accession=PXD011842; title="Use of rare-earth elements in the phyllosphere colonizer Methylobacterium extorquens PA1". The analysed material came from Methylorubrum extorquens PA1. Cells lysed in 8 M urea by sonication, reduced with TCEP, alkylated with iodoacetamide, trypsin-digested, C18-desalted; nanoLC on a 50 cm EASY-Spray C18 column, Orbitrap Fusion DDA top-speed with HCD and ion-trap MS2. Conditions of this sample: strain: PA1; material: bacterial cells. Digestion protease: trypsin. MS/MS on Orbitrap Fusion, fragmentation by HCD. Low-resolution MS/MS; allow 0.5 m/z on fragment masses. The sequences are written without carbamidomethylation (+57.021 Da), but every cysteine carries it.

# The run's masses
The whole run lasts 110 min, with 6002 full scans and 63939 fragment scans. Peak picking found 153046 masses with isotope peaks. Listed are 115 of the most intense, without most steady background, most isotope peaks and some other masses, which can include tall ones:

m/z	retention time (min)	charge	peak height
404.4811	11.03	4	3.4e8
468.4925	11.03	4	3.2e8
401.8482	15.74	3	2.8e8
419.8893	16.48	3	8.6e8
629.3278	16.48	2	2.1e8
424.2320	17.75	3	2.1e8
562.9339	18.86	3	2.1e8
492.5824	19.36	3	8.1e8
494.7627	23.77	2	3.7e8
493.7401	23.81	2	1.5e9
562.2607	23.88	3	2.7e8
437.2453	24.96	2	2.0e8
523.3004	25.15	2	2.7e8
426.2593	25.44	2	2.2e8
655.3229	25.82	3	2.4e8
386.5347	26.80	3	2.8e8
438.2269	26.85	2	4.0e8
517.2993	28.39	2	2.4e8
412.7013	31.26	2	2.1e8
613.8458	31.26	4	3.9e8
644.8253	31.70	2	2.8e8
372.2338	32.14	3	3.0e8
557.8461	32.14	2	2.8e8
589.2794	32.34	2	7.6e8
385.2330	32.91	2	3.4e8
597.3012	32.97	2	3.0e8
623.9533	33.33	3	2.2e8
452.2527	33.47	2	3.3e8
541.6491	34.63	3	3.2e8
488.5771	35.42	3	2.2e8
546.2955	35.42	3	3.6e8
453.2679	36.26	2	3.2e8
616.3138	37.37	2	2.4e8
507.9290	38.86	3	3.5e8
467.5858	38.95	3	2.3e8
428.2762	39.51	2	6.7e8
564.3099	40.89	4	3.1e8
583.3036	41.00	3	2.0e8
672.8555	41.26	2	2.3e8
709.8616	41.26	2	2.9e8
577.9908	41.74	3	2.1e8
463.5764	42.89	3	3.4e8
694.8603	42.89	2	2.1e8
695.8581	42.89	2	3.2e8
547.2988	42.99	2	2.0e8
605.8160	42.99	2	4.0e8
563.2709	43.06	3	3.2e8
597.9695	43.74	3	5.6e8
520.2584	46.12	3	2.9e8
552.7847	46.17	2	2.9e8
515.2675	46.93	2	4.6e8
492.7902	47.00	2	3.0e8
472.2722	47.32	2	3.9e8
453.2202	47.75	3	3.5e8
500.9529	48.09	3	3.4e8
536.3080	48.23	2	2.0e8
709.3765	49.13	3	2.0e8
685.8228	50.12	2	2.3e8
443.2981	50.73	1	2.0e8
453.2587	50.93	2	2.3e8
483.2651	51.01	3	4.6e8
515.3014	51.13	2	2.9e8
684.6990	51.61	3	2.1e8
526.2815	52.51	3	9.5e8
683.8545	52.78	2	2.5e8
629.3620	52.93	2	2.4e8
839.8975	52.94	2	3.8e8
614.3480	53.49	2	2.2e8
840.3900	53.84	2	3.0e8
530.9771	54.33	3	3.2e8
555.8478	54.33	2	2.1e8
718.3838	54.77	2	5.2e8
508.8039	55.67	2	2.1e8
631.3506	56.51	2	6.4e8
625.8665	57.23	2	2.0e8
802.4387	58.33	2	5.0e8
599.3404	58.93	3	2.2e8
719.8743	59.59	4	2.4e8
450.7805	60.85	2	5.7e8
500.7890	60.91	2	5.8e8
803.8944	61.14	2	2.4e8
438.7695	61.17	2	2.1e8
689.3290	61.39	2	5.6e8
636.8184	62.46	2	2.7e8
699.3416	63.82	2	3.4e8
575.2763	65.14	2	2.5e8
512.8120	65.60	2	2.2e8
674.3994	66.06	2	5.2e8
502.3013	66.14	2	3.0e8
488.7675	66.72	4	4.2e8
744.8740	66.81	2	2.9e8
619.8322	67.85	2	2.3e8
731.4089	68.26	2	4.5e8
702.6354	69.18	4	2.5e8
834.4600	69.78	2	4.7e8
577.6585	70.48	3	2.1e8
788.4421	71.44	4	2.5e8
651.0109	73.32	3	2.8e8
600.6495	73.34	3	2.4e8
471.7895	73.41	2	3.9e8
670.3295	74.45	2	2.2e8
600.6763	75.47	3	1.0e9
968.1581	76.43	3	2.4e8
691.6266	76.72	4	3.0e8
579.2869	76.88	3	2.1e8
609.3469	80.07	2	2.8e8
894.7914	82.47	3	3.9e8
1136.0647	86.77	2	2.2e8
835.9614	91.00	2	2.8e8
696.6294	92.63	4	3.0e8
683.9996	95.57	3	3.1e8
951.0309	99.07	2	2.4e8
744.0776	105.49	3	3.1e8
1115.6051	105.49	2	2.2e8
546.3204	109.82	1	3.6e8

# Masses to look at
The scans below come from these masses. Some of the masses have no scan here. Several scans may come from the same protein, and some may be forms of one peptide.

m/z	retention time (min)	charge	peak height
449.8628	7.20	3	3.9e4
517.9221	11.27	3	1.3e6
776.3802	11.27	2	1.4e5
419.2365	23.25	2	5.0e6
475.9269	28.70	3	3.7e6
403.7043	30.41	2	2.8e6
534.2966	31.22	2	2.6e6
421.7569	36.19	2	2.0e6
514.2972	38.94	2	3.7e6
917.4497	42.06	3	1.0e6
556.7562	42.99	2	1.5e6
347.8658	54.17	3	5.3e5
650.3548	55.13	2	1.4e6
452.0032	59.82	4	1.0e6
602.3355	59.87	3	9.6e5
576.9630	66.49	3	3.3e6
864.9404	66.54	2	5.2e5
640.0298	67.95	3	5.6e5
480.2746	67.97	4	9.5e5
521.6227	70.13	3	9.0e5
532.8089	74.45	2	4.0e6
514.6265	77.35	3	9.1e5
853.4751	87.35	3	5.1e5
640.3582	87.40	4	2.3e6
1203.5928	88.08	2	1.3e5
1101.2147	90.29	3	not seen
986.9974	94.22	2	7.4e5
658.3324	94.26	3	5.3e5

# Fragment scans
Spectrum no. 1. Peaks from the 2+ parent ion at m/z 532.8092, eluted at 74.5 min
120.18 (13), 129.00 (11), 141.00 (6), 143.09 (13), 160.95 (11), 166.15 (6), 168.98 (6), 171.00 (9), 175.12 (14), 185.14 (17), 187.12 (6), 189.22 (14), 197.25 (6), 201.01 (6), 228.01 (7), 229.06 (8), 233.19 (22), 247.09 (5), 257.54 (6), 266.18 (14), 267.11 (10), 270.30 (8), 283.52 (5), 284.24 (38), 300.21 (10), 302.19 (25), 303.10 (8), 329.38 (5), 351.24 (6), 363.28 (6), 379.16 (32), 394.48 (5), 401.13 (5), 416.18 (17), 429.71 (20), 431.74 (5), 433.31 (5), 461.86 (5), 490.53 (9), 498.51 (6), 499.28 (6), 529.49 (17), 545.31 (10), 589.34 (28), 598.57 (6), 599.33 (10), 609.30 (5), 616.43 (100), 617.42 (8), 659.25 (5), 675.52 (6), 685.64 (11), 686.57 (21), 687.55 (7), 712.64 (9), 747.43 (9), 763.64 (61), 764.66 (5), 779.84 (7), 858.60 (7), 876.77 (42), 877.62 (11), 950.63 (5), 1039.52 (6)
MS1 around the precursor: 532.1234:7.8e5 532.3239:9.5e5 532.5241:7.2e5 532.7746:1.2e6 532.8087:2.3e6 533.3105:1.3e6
Fragment ions: y1 +R at 175.12; y3 +IQ at 416.18; y4 +L at 529.49; y5 +S at 616.43; y6 +F at 763.64; y7 +L at 876.77; b2 +ST at 189.22; b3 +L at 302.19; y5-H2O at 598.57; y7-H2O at 858.60; b2-H2O at 171.00; b3-H2O at 284.24; Imm-F at 120.18; y5 iso1 at 617.42; y6 iso1 at 764.66; y7 iso1 at 877.62
Shortlist: {"STLFSLIQR": "secure"}
Source protein: ABC transporter (BK022_10750, A0A1S1P6G6, Methylorubrum extorquens)

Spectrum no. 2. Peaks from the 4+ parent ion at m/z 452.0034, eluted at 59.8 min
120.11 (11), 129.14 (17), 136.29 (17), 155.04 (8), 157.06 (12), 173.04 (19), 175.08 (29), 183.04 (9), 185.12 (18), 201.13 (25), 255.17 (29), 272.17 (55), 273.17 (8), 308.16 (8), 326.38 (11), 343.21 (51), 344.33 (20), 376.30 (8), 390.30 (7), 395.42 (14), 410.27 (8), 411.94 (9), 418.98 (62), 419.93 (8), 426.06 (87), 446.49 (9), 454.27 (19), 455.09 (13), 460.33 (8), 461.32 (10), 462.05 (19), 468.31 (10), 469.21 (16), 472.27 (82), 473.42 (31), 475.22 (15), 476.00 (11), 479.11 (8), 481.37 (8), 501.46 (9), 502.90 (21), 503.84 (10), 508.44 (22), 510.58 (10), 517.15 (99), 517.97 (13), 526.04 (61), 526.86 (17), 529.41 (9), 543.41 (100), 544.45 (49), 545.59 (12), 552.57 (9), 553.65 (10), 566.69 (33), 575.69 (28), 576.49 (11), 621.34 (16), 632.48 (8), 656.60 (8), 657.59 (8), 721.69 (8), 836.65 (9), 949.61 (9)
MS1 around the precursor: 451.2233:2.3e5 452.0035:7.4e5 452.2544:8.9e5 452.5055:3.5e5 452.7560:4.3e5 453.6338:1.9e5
Fragment ions: y1 +R at 175.08; y2 +P at 272.17; y3 +A at 343.21; y4 +E at 472.27; b8++ at 418.98; b9 +I at 949.61; b9++ at 475.22; b10++ +T at 526.04; y2-NH3 at 255.17; b5-NH3 or y4-H2O at 454.27; y4 iso1 at 473.42
Shortlist: {"GGKIDHLDITVLAEAPR": "secure"}
Source protein: Bifunctional enzyme IspD/IspF (ispDF, A0AAX3WBI1, Methylorubrum extorquens)

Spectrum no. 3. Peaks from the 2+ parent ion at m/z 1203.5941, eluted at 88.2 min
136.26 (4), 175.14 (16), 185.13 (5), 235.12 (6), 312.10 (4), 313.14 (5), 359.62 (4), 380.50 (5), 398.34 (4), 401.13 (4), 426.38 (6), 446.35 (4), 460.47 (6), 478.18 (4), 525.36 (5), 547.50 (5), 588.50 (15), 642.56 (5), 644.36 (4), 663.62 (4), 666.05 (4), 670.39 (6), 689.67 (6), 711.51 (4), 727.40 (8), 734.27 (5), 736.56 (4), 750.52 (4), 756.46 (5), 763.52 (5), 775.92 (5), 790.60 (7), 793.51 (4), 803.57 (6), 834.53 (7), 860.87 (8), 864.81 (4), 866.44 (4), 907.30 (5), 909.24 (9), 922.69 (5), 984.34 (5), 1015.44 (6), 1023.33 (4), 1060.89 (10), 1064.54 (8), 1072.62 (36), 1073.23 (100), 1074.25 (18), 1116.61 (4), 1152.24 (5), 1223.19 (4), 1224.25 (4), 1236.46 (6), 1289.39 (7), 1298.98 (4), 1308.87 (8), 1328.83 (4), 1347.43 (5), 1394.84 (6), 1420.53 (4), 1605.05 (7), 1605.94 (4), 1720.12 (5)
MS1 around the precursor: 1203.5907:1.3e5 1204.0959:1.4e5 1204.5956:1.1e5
Fragment ions: -
Shortlist: no confident match

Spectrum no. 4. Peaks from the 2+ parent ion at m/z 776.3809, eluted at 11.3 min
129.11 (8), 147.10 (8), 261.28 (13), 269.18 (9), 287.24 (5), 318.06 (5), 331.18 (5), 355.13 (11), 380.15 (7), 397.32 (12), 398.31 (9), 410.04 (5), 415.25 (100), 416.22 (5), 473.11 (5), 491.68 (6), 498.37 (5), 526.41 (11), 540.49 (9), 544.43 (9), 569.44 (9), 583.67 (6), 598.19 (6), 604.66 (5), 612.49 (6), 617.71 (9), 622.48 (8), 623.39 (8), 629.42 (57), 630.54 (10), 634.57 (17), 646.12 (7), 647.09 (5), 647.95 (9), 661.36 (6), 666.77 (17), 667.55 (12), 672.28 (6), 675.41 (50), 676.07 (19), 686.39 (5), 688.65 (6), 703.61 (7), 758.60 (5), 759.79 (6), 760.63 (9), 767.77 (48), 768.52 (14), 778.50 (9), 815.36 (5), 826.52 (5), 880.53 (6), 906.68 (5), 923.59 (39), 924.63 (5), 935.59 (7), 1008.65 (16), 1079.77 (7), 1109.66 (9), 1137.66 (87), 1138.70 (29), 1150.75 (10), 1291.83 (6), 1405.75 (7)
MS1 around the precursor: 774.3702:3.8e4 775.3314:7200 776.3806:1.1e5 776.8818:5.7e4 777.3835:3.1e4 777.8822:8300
Fragment ions: y1 +K at 147.10; y2 +N at 261.28; y4 +PG at 415.25; y5 +E at 544.43; y8 +PGQ at 826.52; y9 +P at 923.59; y10 +R at 1079.77; y10++ at 540.49; y11 +A at 1150.75; y13++ +QA at 675.41; b3 +SDQ at 331.18; b6 +AAR at 629.42; b9 +PPG at 880.53; b10 +Q at 1008.65; b11 +E at 1137.66; b11++ at 569.44; b13 +PG at 1291.83; b14 +N at 1405.75; y4-H2O at 397.32; y5-H2O at 526.41; y9-NH3 at 906.68; b6-NH3 at 612.49; a11 at 1109.66; precursor-H2O++ at 767.77; y4 iso1 at 416.22; b6 iso1 at 630.54; y9 iso1 at 924.63; b11 iso1 at 1138.70
Shortlist: {"SDQAARPPGQEPGNK": "secure"}
Source protein: Bifunctional enzyme IspD/IspF (ispDF, A0AAX3WBI1, Methylorubrum extorquens)

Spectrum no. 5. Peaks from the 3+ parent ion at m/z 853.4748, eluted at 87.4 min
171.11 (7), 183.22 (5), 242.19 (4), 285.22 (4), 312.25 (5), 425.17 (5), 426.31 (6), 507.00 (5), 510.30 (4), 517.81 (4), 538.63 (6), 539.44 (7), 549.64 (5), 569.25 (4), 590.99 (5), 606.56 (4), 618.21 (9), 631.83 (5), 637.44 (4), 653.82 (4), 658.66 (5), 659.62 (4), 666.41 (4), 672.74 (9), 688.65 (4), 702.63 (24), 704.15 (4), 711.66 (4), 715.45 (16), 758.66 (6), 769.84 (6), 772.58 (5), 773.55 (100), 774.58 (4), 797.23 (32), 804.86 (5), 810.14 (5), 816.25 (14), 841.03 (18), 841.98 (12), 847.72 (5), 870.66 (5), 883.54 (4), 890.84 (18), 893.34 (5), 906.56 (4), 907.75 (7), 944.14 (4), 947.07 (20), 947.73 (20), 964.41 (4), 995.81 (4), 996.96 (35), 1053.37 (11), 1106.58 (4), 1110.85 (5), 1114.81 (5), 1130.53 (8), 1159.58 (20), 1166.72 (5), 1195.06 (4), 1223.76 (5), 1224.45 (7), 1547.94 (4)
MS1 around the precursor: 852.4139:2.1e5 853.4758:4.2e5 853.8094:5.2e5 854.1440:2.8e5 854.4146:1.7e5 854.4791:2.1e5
Fragment ions: y14++ at 772.58; y15++ +H at 841.03; y16++ +V at 890.84; y17++ +L at 947.07; y18++ +V at 996.96; y19++ +L at 1053.37; y19+++ at 702.63; y20++ +D at 1110.85; y21++ +P at 1159.58; y21+++ at 773.55; y22+++ +A at 797.23; y23+++ +G at 816.25; b2 +LG at 171.11; b3 +A at 242.19; b7 at 666.41; b18++ at 944.14; b19+++ +E at 672.74; y10 or b11 at 1130.53
Shortlist: {"LGAPDLVLVHDAARPFVDEALIAR": "probable"}
Source protein: Bifunctional enzyme IspD/IspF (ispDF, A0AAX3WBI1, Methylorubrum extorquens)

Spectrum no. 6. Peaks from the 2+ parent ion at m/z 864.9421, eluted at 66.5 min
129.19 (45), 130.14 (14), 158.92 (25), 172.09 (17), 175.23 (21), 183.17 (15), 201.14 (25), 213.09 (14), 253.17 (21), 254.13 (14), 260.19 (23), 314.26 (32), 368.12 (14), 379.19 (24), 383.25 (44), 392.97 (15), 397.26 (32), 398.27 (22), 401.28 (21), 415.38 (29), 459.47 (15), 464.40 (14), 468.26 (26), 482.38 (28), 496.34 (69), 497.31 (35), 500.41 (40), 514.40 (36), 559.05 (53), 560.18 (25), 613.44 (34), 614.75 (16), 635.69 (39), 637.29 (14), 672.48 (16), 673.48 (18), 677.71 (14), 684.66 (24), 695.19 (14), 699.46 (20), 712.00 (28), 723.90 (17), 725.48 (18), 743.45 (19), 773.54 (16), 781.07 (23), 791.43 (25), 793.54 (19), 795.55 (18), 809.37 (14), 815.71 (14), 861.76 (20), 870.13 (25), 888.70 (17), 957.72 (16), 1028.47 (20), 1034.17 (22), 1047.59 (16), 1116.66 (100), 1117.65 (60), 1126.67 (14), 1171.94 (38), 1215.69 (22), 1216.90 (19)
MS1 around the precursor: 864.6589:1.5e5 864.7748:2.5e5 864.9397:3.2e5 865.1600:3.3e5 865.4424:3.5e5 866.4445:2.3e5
Fragment ions: y1 +R at 175.23; y3 +FH at 459.47; y9 at 1116.66; y9++ at 559.05; y10 +V at 1215.69; b2 +EA at 201.14; b3 +I at 314.26; b4 +T at 415.38; b5 +V at 514.40; b6 +V at 613.44; b2-H2O at 183.17; b4-H2O at 397.26; b5-H2O at 496.34; y9 iso1 at 1117.65
Shortlist: {"EAITVVPQDVSMFHR": "secure"}
Source protein: ABC transporter (BK022_10750, A0A1S1P6G6, Methylorubrum extorquens)

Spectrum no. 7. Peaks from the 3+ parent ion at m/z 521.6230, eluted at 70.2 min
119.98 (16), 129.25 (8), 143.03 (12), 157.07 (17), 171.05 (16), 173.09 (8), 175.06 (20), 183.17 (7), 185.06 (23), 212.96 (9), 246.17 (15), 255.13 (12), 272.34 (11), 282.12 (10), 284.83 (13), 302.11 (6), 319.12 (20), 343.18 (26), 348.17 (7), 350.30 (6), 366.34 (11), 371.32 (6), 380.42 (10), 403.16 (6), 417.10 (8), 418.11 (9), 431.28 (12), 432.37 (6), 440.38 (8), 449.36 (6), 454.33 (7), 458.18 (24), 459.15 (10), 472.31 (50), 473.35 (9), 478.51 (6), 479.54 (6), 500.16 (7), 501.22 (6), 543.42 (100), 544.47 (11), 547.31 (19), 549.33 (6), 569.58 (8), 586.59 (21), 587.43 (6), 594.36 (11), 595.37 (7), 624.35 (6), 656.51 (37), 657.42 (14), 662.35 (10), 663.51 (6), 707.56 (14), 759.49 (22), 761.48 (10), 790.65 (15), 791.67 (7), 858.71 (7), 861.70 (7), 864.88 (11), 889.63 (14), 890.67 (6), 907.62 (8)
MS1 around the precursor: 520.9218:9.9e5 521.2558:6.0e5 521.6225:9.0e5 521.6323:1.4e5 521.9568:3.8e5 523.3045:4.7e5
Compared with scan 2, this peptide measures about 242.14 Da lighter. The peaks in common include scan 2's y1, y3 and y4. Moved by the same mass: scan 2's b9 to 707.56 (b6 here).
Fragment ions: y1 +R at 175.06; y3 +AP at 343.18; y4 +E at 472.31; y5 +A at 543.42; y6 +L at 656.51; b3 +IDH at 366.34; b5 +LD at 594.36; b6 +I at 707.56; b8 +TV at 907.62; y1-H2O at 157.07; y2-NH3 at 255.13; b3-H2O at 348.17; y2 or y5++ at 272.34; y4 iso1 at 473.35; y5 iso1 at 544.47; y6 iso1 at 657.42
Shortlist: {"IDHLDITVLAEAPR": "secure"}
Source protein: Bifunctional enzyme IspD/IspF (ispDF, A0AAX3WBI1, Methylorubrum extorquens)

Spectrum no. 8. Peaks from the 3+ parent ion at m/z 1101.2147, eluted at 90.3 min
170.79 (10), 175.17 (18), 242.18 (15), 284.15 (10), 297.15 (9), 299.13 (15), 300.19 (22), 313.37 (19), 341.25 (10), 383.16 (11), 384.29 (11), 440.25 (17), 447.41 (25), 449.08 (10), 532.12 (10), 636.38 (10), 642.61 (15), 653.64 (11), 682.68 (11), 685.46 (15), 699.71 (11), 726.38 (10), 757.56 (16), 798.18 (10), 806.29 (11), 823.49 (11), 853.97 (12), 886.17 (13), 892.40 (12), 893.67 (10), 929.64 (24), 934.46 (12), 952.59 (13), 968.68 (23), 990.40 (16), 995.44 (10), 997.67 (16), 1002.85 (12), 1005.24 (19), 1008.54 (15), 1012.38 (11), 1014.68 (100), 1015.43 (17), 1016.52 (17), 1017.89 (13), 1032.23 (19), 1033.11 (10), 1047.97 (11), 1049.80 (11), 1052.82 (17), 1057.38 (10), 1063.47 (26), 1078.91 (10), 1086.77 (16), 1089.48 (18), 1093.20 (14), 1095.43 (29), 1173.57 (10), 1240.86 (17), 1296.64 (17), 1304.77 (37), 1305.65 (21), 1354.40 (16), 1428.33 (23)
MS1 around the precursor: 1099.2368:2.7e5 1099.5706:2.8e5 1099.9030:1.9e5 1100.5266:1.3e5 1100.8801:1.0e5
Fragment ions: -
Shortlist: no confident match

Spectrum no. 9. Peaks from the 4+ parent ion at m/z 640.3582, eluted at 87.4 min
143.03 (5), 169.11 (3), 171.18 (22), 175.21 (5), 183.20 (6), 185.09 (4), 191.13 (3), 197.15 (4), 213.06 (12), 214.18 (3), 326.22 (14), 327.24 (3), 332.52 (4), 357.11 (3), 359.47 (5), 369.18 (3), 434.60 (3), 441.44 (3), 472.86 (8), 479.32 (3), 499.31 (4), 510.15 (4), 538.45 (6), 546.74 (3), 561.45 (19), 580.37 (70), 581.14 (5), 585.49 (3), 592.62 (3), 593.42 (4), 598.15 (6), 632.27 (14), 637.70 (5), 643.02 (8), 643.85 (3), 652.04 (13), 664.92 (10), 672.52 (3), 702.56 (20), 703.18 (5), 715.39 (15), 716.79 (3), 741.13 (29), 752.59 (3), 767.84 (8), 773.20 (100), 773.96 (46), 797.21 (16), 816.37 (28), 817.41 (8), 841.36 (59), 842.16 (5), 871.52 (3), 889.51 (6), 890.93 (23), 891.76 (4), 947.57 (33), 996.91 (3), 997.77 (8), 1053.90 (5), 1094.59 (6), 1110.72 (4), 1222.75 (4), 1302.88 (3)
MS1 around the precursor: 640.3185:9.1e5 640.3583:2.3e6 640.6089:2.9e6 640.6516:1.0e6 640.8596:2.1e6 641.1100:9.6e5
Same neutral mass as scan 5, at another charge and at about the same time. Shared peaks include that scan's b2, y15++, y16++, y19+++, y20++ and y22+++.
Fragment ions: y1 +R at 175.21; y6 at 672.52; y15++ at 841.36; y15+++ at 561.45; y16++ +V at 890.93; y18+++ +VL at 664.92; y19+++ +L at 702.56; y20++ +D at 1110.72; y20+++ at 741.13; y22+++ +AP at 797.21; b2 +LG at 171.18; b10-H2O at 997.77; a2 at 143.03; y13++ or b14++ at 715.39
Shortlist: {"LGAPDLVLVHDAARPFVDEALIAR": "secure"}
Source protein: Bifunctional enzyme IspD/IspF (ispDF, A0AAX3WBI1, Methylorubrum extorquens)

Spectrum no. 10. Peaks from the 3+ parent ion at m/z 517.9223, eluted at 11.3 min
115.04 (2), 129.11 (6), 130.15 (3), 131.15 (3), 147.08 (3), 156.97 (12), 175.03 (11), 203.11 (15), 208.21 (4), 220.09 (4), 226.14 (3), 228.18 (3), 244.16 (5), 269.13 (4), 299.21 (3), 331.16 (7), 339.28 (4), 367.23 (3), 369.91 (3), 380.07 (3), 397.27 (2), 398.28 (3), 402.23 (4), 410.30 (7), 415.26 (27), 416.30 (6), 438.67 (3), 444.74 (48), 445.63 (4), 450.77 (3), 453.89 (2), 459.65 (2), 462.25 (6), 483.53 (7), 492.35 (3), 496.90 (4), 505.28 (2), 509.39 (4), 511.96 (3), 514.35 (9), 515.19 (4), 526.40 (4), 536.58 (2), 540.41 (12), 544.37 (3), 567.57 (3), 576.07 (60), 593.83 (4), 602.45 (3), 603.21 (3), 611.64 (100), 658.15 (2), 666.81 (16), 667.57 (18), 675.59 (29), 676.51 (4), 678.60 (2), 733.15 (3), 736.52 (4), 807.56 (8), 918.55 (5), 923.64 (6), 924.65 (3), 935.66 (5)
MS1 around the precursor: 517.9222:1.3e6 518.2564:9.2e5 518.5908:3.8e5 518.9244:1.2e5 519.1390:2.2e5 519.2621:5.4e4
Same neutral mass as scan 4, at another charge and at about the same time. Recurring here: scan 4's b3, y1, y4, y5, y10++ and y13++.
Fragment ions: y1 +K at 147.08; y4 +PGN at 415.26; y5 +E at 544.37; y9++ at 462.25; y10++ +R at 540.41; y11++ +A at 576.07; y12++ +A at 611.64; y13++ +Q at 675.59; b2 +SD at 203.11; b3 +Q at 331.16; b4 +A at 402.23; y13-H2O+++ at 444.74; a2 at 175.03; y13-H2O++ or y13-NH3++ at 666.81; y4 iso1 at 416.30
Shortlist: {"SDQAARPPGQEPGNK": "secure"}
Source protein: Bifunctional enzyme IspD/IspF (ispDF, A0AAX3WBI1, Methylorubrum extorquens)

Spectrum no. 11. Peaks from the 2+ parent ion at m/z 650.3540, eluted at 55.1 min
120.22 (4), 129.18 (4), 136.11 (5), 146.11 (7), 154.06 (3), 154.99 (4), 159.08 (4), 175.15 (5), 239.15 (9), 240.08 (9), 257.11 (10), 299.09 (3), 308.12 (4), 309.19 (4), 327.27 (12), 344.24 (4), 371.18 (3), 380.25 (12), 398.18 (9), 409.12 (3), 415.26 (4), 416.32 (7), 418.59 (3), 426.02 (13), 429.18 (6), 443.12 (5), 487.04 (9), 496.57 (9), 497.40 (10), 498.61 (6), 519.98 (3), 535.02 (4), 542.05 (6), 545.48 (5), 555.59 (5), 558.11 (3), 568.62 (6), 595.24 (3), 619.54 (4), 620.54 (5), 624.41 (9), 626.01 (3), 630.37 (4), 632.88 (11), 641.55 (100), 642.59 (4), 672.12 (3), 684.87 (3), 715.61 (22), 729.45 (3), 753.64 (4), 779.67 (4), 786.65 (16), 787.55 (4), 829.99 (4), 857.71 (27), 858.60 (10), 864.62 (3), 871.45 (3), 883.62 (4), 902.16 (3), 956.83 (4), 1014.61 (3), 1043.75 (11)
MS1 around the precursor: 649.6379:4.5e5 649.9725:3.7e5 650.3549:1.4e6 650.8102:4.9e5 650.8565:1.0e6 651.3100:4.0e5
Fragment ions: y1 +R at 175.15; y4 +GLA at 416.32; y5 +E at 545.48; y7 +GL at 715.61; y8 +A at 786.65; y9 +A at 857.71; y10 +V at 956.83; y11 +S at 1043.75; b2 +QQ at 257.11; b3 +S at 344.24; b2-H2O at 239.15; b2-NH3 at 240.08; b3-NH3 at 327.27; b5-H2O at 496.57; b5-NH3 at 497.40; b7-H2O at 624.41; precursor-H2O++ at 641.55; y8 iso1 at 787.55; y9 iso1 at 858.60
Shortlist: {"QQSVAAGLEGLAR": "secure"}
Source protein: Bifunctional enzyme IspD/IspF (ispDF, A0AAX3WBI1, Methylorubrum extorquens)

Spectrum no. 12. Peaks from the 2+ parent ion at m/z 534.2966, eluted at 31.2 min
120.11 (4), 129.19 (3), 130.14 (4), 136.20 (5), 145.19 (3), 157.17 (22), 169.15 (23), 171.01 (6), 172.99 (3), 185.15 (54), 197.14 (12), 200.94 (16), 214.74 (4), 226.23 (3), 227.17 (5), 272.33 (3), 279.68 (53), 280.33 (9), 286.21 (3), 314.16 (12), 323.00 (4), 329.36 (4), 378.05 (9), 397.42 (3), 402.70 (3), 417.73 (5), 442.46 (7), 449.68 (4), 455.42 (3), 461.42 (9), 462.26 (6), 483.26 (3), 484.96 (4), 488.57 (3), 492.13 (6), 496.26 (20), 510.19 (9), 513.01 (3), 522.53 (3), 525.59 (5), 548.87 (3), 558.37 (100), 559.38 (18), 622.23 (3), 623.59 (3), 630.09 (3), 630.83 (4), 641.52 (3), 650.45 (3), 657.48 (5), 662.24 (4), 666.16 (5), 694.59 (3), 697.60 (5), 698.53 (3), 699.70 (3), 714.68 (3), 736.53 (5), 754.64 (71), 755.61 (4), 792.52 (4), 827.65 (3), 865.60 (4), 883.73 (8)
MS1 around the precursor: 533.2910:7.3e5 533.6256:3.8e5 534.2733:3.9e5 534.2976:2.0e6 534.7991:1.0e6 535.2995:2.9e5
Fragment ions: y5 at 461.42; y6 +P at 558.37; y6++ at 279.68; y7 +V at 657.48; y8 +P at 754.64; y8++ at 378.05; y9 +E at 883.73; b2 +LA at 185.15; b3 +E at 314.16; b5 +PV at 510.19; b9 at 792.52; y8-H2O at 736.53; a3 at 286.21; a2 or y1-H2O at 157.17; y6 iso1 at 559.38; y8 iso1 at 755.61
Shortlist: {"LAEPVPGGATR": "secure"}
Source protein: Bifunctional enzyme IspD/IspF (ispDF, A0AAX3WBI1, Methylorubrum extorquens)

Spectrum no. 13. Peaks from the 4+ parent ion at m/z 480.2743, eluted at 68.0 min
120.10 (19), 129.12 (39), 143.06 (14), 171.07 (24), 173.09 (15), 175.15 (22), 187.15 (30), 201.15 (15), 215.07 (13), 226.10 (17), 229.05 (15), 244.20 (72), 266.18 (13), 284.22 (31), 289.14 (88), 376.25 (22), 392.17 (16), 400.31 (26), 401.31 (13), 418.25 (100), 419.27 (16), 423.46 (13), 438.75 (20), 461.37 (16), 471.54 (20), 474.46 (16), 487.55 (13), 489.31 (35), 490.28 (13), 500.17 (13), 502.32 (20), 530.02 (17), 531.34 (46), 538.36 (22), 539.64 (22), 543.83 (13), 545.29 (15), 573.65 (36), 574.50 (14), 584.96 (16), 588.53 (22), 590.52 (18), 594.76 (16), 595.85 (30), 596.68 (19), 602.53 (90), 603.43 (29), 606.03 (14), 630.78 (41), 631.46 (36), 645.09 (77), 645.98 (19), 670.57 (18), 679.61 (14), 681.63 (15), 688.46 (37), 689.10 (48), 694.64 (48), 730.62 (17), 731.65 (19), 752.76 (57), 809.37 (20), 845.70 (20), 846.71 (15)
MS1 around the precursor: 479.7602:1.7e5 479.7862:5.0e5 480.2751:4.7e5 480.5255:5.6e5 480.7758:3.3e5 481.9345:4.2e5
Fragment ions: y1 +R at 175.15; y3 +GG at 289.14; y4 +E at 418.25; y5 +L at 531.34; y9++ at 500.17; y11++ +FD at 630.78; y12++ +D at 688.46; y13++ +K at 752.76; y14++ +L at 809.37; y15+++ +T at 573.65; y16+++ +S at 602.53; b2 +LS at 201.15; b11++ at 645.09; b12++ +V at 694.64; b3-H2O at 284.22; b9-H2O++ at 530.02; a2 at 173.09; Imm-F at 120.10; y4 iso1 at 419.27
Shortlist: {"LSTLKDFDRIVVLEGGR": "secure"}
Source protein: ABC transporter (BK022_10750, A0A1S1P6G6, Methylorubrum extorquens)

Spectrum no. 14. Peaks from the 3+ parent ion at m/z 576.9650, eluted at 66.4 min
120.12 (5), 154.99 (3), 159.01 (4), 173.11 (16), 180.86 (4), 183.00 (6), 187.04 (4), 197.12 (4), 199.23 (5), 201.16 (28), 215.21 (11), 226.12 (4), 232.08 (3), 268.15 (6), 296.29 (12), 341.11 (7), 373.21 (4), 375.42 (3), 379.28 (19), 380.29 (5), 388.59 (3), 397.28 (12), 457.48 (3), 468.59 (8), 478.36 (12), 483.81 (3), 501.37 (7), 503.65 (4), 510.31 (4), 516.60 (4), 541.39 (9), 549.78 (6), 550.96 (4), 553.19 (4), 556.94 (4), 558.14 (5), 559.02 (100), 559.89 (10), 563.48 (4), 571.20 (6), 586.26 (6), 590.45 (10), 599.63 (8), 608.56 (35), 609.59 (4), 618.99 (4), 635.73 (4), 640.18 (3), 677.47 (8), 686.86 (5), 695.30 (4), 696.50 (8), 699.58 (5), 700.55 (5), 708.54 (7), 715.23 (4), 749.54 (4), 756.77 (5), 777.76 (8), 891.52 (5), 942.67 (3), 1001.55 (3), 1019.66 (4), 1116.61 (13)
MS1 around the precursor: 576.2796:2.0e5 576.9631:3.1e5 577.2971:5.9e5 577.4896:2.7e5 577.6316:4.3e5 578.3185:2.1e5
Same neutral mass as scan 6, at another charge and at about the same time. Recurring here: that scan's b2, y9 and y9++.
Fragment ions: y4 at 590.45; y5 +S at 677.47; y7 +DV at 891.52; y8 +Q at 1019.66; y9 +P at 1116.61; y9++ at 559.02; y10++ +V at 608.56; y12++ +TV at 708.54; b2 +EA at 201.16; b14++ at 777.76; b3-H2O at 296.29; b4-H2O at 397.28; a2 at 173.11; Imm-F at 120.12
Shortlist: {"EAITVVPQDVSMFHR": "secure"}
Source protein: ABC transporter (BK022_10750, A0A1S1P6G6, Methylorubrum extorquens)

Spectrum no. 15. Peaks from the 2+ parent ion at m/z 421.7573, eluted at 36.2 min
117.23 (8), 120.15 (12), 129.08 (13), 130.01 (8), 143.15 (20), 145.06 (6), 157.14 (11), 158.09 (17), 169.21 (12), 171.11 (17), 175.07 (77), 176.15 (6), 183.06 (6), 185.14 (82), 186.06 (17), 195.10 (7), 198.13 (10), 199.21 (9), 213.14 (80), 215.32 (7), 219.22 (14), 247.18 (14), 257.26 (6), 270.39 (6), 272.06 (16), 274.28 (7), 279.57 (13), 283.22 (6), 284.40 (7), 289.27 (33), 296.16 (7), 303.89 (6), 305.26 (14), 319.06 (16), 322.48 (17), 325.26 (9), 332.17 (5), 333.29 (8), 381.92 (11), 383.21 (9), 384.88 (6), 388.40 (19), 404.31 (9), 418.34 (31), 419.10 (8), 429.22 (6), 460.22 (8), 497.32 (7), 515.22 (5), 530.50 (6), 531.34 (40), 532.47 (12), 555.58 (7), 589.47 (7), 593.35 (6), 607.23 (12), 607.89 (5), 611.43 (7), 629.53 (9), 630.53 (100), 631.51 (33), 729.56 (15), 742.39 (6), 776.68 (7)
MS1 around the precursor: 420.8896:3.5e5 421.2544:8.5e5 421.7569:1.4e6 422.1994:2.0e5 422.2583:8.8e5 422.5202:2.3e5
Relative to scan 13, this peptide measures about 1075.57 Da lighter. Recurring here: scan 13's y1, y3, y4 and y5.
Fragment ions: y1 +R at 175.07; y3 +GG at 289.27; y4 +E at 418.34; y5 +L at 531.34; y6 +V at 630.53; y7 +V at 729.56; b2 +IV at 213.14; b6 at 611.43; y1-H2O at 157.14; a2 at 185.14; a3 at 284.40; y5 iso1 at 532.47; y6 iso1 at 631.51
Shortlist: {"IVVLEGGR": "probable"}
Source protein: ABC transporter (BK022_10750, A0A1S1P6G6, Methylorubrum extorquens)

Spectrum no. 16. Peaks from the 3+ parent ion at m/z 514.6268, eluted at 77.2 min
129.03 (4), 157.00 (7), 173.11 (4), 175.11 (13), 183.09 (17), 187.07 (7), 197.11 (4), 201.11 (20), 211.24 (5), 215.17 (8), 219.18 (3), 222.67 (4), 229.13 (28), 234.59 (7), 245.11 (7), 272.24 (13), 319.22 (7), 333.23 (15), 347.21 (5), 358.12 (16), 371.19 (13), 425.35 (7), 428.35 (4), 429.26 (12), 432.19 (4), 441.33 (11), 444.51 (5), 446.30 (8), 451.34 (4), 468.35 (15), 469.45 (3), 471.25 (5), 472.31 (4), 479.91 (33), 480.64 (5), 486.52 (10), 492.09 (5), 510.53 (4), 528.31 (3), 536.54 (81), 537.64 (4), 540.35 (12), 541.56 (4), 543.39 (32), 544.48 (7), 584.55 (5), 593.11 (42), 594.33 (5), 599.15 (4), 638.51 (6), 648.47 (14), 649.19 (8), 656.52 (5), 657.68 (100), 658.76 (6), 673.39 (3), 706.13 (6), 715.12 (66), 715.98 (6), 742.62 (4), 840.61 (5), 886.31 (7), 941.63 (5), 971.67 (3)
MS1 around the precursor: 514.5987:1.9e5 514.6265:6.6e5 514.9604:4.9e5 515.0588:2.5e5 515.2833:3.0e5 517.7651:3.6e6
Fragment ions: y1 +R at 175.11; y5 at 673.39; y7++ +AI at 429.26; y8++ +T at 479.91; y9++ +L at 536.54; y10++ +I at 593.11; y11++ +E at 657.68; y12++ +D at 715.12; b2 +LD at 229.13; b3 +E at 358.12; y11-H2O++ at 648.47; a2 at 201.11
Shortlist: {"LDEILTAINDLRR": "secure"}
Source protein: Chemotaxis protein (BK022_20050, A0A1S1P403, Methylorubrum extorquens)

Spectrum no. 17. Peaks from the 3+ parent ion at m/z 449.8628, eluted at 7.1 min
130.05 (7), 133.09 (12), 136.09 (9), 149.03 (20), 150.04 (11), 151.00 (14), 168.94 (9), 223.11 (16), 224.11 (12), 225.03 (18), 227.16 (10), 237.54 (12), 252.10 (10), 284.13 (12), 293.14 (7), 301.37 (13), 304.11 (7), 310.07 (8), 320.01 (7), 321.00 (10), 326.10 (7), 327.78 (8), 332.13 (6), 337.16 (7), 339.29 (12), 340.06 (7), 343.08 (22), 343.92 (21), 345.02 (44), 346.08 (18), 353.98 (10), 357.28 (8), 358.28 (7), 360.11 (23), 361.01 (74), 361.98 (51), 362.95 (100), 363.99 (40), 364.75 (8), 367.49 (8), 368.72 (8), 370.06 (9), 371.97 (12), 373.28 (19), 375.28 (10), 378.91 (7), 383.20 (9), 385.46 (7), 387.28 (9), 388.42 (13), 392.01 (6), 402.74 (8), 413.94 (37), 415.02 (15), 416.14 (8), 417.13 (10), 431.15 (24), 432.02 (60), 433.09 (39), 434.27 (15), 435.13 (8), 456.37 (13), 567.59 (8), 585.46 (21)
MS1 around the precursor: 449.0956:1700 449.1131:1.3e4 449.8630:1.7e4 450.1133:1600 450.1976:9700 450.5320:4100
Fragment ions: y2 +HK at 284.13; y3 +T at 385.46; y4 +A at 456.37; y5 +E at 585.46; b3 +HNS at 339.29; b2 or b4++ at 252.10; y6++ or b6-H2O++ at 373.28; Imm-Y at 136.09
Shortlist: {"HNSYTCEATHK": "favoured"}

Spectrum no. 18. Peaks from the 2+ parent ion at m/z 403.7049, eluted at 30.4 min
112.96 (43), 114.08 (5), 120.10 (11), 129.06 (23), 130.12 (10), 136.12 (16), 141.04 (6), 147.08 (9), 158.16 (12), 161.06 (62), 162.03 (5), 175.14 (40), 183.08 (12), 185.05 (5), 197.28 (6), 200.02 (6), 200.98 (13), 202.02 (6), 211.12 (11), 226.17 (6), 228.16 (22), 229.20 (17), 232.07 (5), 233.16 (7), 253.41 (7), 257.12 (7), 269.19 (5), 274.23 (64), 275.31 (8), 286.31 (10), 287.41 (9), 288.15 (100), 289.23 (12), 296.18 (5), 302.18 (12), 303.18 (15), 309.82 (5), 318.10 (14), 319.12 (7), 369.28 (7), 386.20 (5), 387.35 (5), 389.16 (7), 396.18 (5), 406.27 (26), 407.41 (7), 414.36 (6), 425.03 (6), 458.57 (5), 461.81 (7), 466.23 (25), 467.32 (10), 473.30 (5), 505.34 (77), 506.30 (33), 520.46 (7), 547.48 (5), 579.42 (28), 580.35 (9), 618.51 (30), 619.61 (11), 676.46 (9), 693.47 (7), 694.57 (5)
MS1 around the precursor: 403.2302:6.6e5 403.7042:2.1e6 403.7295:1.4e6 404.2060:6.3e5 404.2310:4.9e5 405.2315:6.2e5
Fragment ions: -
Shortlist: unknown

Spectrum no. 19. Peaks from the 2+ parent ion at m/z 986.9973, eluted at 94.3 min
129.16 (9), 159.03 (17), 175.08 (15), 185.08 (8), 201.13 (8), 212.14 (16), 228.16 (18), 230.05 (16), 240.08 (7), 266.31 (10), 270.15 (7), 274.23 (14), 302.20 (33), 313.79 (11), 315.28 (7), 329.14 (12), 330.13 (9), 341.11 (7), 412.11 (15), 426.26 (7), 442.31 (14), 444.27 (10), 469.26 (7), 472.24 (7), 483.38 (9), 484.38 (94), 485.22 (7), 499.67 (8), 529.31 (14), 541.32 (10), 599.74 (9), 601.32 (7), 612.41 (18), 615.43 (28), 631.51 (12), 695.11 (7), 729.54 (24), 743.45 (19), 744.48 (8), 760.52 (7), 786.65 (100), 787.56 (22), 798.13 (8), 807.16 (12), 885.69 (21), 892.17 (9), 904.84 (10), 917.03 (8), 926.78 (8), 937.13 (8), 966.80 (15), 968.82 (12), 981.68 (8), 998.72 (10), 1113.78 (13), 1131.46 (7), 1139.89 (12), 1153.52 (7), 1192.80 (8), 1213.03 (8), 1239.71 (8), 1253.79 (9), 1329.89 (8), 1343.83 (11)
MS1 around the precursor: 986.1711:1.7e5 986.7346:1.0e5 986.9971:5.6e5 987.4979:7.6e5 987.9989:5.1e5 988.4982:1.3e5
Fragment ions: y1 +R at 175.08; y2 +V at 274.23; y4 +PL at 484.38; y5 +M at 615.43; y6 +N at 729.54; y7 +G at 786.65; y8 +V at 885.69; y9 +L at 998.72; y10 +D at 1113.78; y12 +MV at 1343.83; b3 +AAS at 230.05; b4 +V at 329.14; b5 +D at 444.27; y9-NH3 at 981.68; b3-H2O at 212.14; b5-H2O at 426.26; b6-H2O at 483.38; b7-H2O at 612.41; b8-H2O at 743.45; y4 iso1 at 485.22; b8-H2O iso1 at 744.48; y7 iso1 at 787.56
Shortlist: {"AASVDGEMVDLVGNMPLVR": "secure"}
Source protein: ABC transporter (BK022_10750, A0A1S1P6G6, Methylorubrum extorquens)

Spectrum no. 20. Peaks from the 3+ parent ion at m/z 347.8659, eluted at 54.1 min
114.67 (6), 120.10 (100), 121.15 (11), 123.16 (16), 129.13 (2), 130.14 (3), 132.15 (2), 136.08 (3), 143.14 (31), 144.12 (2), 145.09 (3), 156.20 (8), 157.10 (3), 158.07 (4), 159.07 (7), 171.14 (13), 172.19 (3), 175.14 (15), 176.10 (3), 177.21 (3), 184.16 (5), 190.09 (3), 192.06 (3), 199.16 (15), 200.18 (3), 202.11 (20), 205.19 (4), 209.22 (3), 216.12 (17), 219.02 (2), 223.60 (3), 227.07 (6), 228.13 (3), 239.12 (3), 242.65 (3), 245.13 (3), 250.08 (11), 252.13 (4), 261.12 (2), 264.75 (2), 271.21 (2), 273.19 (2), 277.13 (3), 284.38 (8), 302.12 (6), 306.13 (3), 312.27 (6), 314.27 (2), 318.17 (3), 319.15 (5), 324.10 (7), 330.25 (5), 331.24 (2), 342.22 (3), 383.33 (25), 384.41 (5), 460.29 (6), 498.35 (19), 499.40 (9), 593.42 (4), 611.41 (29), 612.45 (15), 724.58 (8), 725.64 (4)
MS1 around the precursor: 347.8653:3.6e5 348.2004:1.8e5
Fragment ions: y1 +R at 175.14; y2 +H at 312.27; y3 +A at 383.33; y4 +D at 498.35; y4++ at 250.08; y5 +L at 611.41; y6 +L at 724.58; b2 +FG at 205.19; b4++ +LL at 216.12; Imm-F at 120.10; y3 iso1 at 384.41; y5 iso1 at 612.45; y6 iso1 at 725.64
Shortlist: {"FGLLLDAHR": "secure"}
Source protein: Bifunctional enzyme IspD/IspF (ispDF, A0AAX3WBI1, Methylorubrum extorquens)

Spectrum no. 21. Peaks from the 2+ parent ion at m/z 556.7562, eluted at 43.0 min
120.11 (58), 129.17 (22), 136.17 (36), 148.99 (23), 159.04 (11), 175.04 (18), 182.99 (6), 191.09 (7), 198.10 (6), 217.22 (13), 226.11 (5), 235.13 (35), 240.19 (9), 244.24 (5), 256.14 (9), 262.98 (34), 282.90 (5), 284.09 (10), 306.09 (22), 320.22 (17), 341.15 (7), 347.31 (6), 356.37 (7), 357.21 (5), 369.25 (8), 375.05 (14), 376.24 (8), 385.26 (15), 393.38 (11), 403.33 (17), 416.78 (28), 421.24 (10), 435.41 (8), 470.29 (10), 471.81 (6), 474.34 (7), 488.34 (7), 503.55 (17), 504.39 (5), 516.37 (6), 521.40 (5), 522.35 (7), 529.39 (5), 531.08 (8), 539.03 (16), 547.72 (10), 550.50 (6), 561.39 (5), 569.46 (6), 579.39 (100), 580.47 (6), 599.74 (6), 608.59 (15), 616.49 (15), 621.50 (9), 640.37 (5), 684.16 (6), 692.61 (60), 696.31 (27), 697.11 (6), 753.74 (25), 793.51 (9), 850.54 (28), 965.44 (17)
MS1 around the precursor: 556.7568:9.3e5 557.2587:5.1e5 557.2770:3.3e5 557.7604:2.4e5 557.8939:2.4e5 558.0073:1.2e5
Fragment ions: y1 +R at 175.04; y2 +M at 306.09; y3 +E at 435.41; y4 +S at 522.35; y5 +G at 579.39; y6 +I at 692.61; y7 +T at 793.51; y8 +G at 850.54; y9 +D at 965.44; b2 +FD at 262.98; b3 +G at 320.22; b4 +T at 421.24; y5-H2O at 561.39; b4-H2O at 403.33; b5-H2O at 516.37; a2 at 235.13; precursor-H2O++ at 547.72; y5 iso1 at 580.47
Shortlist: {"FDGTIGSEMR": "secure"}
Source protein: ABC transporter (BK022_10750, A0A1S1P6G6, Methylorubrum extorquens)

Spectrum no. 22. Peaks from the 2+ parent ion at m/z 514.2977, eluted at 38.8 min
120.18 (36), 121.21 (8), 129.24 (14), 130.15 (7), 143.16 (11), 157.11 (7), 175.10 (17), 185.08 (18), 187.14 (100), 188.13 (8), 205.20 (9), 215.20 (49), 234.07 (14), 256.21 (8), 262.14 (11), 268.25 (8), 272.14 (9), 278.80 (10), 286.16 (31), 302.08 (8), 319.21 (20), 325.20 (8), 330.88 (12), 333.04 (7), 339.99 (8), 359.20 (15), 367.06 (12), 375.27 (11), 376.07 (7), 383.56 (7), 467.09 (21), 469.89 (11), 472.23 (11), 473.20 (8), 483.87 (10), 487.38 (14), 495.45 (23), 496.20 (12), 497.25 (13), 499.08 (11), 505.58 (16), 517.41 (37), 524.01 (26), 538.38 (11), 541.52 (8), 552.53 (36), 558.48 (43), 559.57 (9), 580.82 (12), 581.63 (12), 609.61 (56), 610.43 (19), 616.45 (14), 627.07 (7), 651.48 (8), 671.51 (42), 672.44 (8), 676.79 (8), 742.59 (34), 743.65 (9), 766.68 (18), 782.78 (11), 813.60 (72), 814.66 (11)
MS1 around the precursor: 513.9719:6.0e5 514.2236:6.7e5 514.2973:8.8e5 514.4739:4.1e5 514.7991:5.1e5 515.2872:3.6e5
Fragment ions: y1 +R at 175.10; y2 +P at 272.14; y3 +S at 359.20; y4 +Q at 487.38; y5 +A at 558.48; y6 +L at 671.51; y7 +A at 742.59; y8 +A at 813.60; b2 +TL at 215.20; b3 +A at 286.16; b6 +ALA at 541.52; y1-H2O at 157.11; b3-H2O at 268.25; b7-H2O at 651.48; a2 at 187.14; precursor-H2O++ at 505.58; y5 iso1 at 559.57; y6 iso1 at 672.44; y7 iso1 at 743.65; y8 iso1 at 814.66
Shortlist: {"TLAALAQSPR": "secure"}
Source protein: Bifunctional enzyme IspD/IspF (ispDF, A0AAX3WBI1, Methylorubrum extorquens)

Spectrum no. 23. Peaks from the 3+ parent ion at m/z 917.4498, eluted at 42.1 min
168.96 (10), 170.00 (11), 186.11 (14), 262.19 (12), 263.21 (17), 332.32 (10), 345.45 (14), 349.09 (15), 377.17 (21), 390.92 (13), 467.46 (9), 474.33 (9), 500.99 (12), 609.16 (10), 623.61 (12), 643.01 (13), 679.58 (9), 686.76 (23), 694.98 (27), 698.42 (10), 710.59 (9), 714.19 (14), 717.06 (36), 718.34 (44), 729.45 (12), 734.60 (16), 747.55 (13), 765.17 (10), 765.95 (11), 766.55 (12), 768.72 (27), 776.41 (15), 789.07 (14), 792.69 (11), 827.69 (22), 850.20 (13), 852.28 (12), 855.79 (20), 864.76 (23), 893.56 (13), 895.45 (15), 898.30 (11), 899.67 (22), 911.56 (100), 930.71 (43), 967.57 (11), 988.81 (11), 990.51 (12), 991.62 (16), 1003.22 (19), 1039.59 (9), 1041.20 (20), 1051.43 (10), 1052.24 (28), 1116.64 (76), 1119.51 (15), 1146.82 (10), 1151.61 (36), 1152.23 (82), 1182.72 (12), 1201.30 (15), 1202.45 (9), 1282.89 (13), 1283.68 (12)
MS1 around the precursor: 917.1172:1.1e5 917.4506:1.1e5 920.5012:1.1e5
Fragment ions: -
Shortlist: no peptide assigned

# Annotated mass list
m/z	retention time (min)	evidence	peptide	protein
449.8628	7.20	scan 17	HNSYTCEATHK (uncertain)	-
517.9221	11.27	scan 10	SDQAARPPGQEPGNK	ispDF
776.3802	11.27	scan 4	SDQAARPPGQEPGNK	ispDF
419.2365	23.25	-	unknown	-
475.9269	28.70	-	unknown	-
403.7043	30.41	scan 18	unknown	-
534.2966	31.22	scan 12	LAEPVPGGATR	ispDF
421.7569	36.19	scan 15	IVVLEGGR	ABC transporter (A0A1S1P6G6)
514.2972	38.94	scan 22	TLAALAQSPR	ispDF
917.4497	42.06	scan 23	unknown	-
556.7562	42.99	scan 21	FDGTIGSEMR	ABC transporter (A0A1S1P6G6)
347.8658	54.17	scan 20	FGLLLDAHR	ispDF
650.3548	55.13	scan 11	QQSVAAGLEGLAR	ispDF
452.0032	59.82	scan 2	GGKIDHLDITVLAEAPR	ispDF
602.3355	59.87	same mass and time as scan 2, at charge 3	GGKIDHLDITVLAEAPR	ispDF
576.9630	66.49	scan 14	EAITVVPQDVSMFHR	ABC transporter (A0A1S1P6G6)
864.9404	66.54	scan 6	EAITVVPQDVSMFHR	ABC transporter (A0A1S1P6G6)
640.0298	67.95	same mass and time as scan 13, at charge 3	LSTLKDFDRIVVLEGGR	ABC transporter (A0A1S1P6G6)
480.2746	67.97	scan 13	LSTLKDFDRIVVLEGGR	ABC transporter (A0A1S1P6G6)
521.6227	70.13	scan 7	IDHLDITVLAEAPR	ispDF
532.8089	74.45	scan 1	STLFSLIQR	ABC transporter (A0A1S1P6G6)
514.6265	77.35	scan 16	LDEILTAINDLRR	Chemotaxis protein (A0A1S1P403)
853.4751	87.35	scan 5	LGAPDLVLVHDAARPFVDEALIAR	ispDF
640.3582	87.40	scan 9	LGAPDLVLVHDAARPFVDEALIAR	ispDF
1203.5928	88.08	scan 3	unknown	-
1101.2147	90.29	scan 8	unknown	-
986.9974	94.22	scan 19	AASVDGEMVDLVGNMPLVR	ABC transporter (A0A1S1P6G6)
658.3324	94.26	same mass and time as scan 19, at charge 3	AASVDGEMVDLVGNMPLVR	ABC transporter (A0A1S1P6G6)

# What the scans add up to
- Scans 1, 6, 13, 14, 15, 19 and 21: 6 peptides of ABC transporter (BK022_10750, A0A1S1P6G6, Methylorubrum extorquens). These scans cover residues 199-217, 229-238, 384-392, 418-432 and 539-555 of its 588 residues.
- Scans 2, 4, 5, 7, 9, 10, 11, 12, 20 and 22: 8 peptides of Bifunctional enzyme IspD/IspF (ispDF, A0AAX3WBI1, Methylorubrum extorquens). These scans cover residues 2-16, 51-60, 91-138, 192-200 and 358-374 of its 444 residues.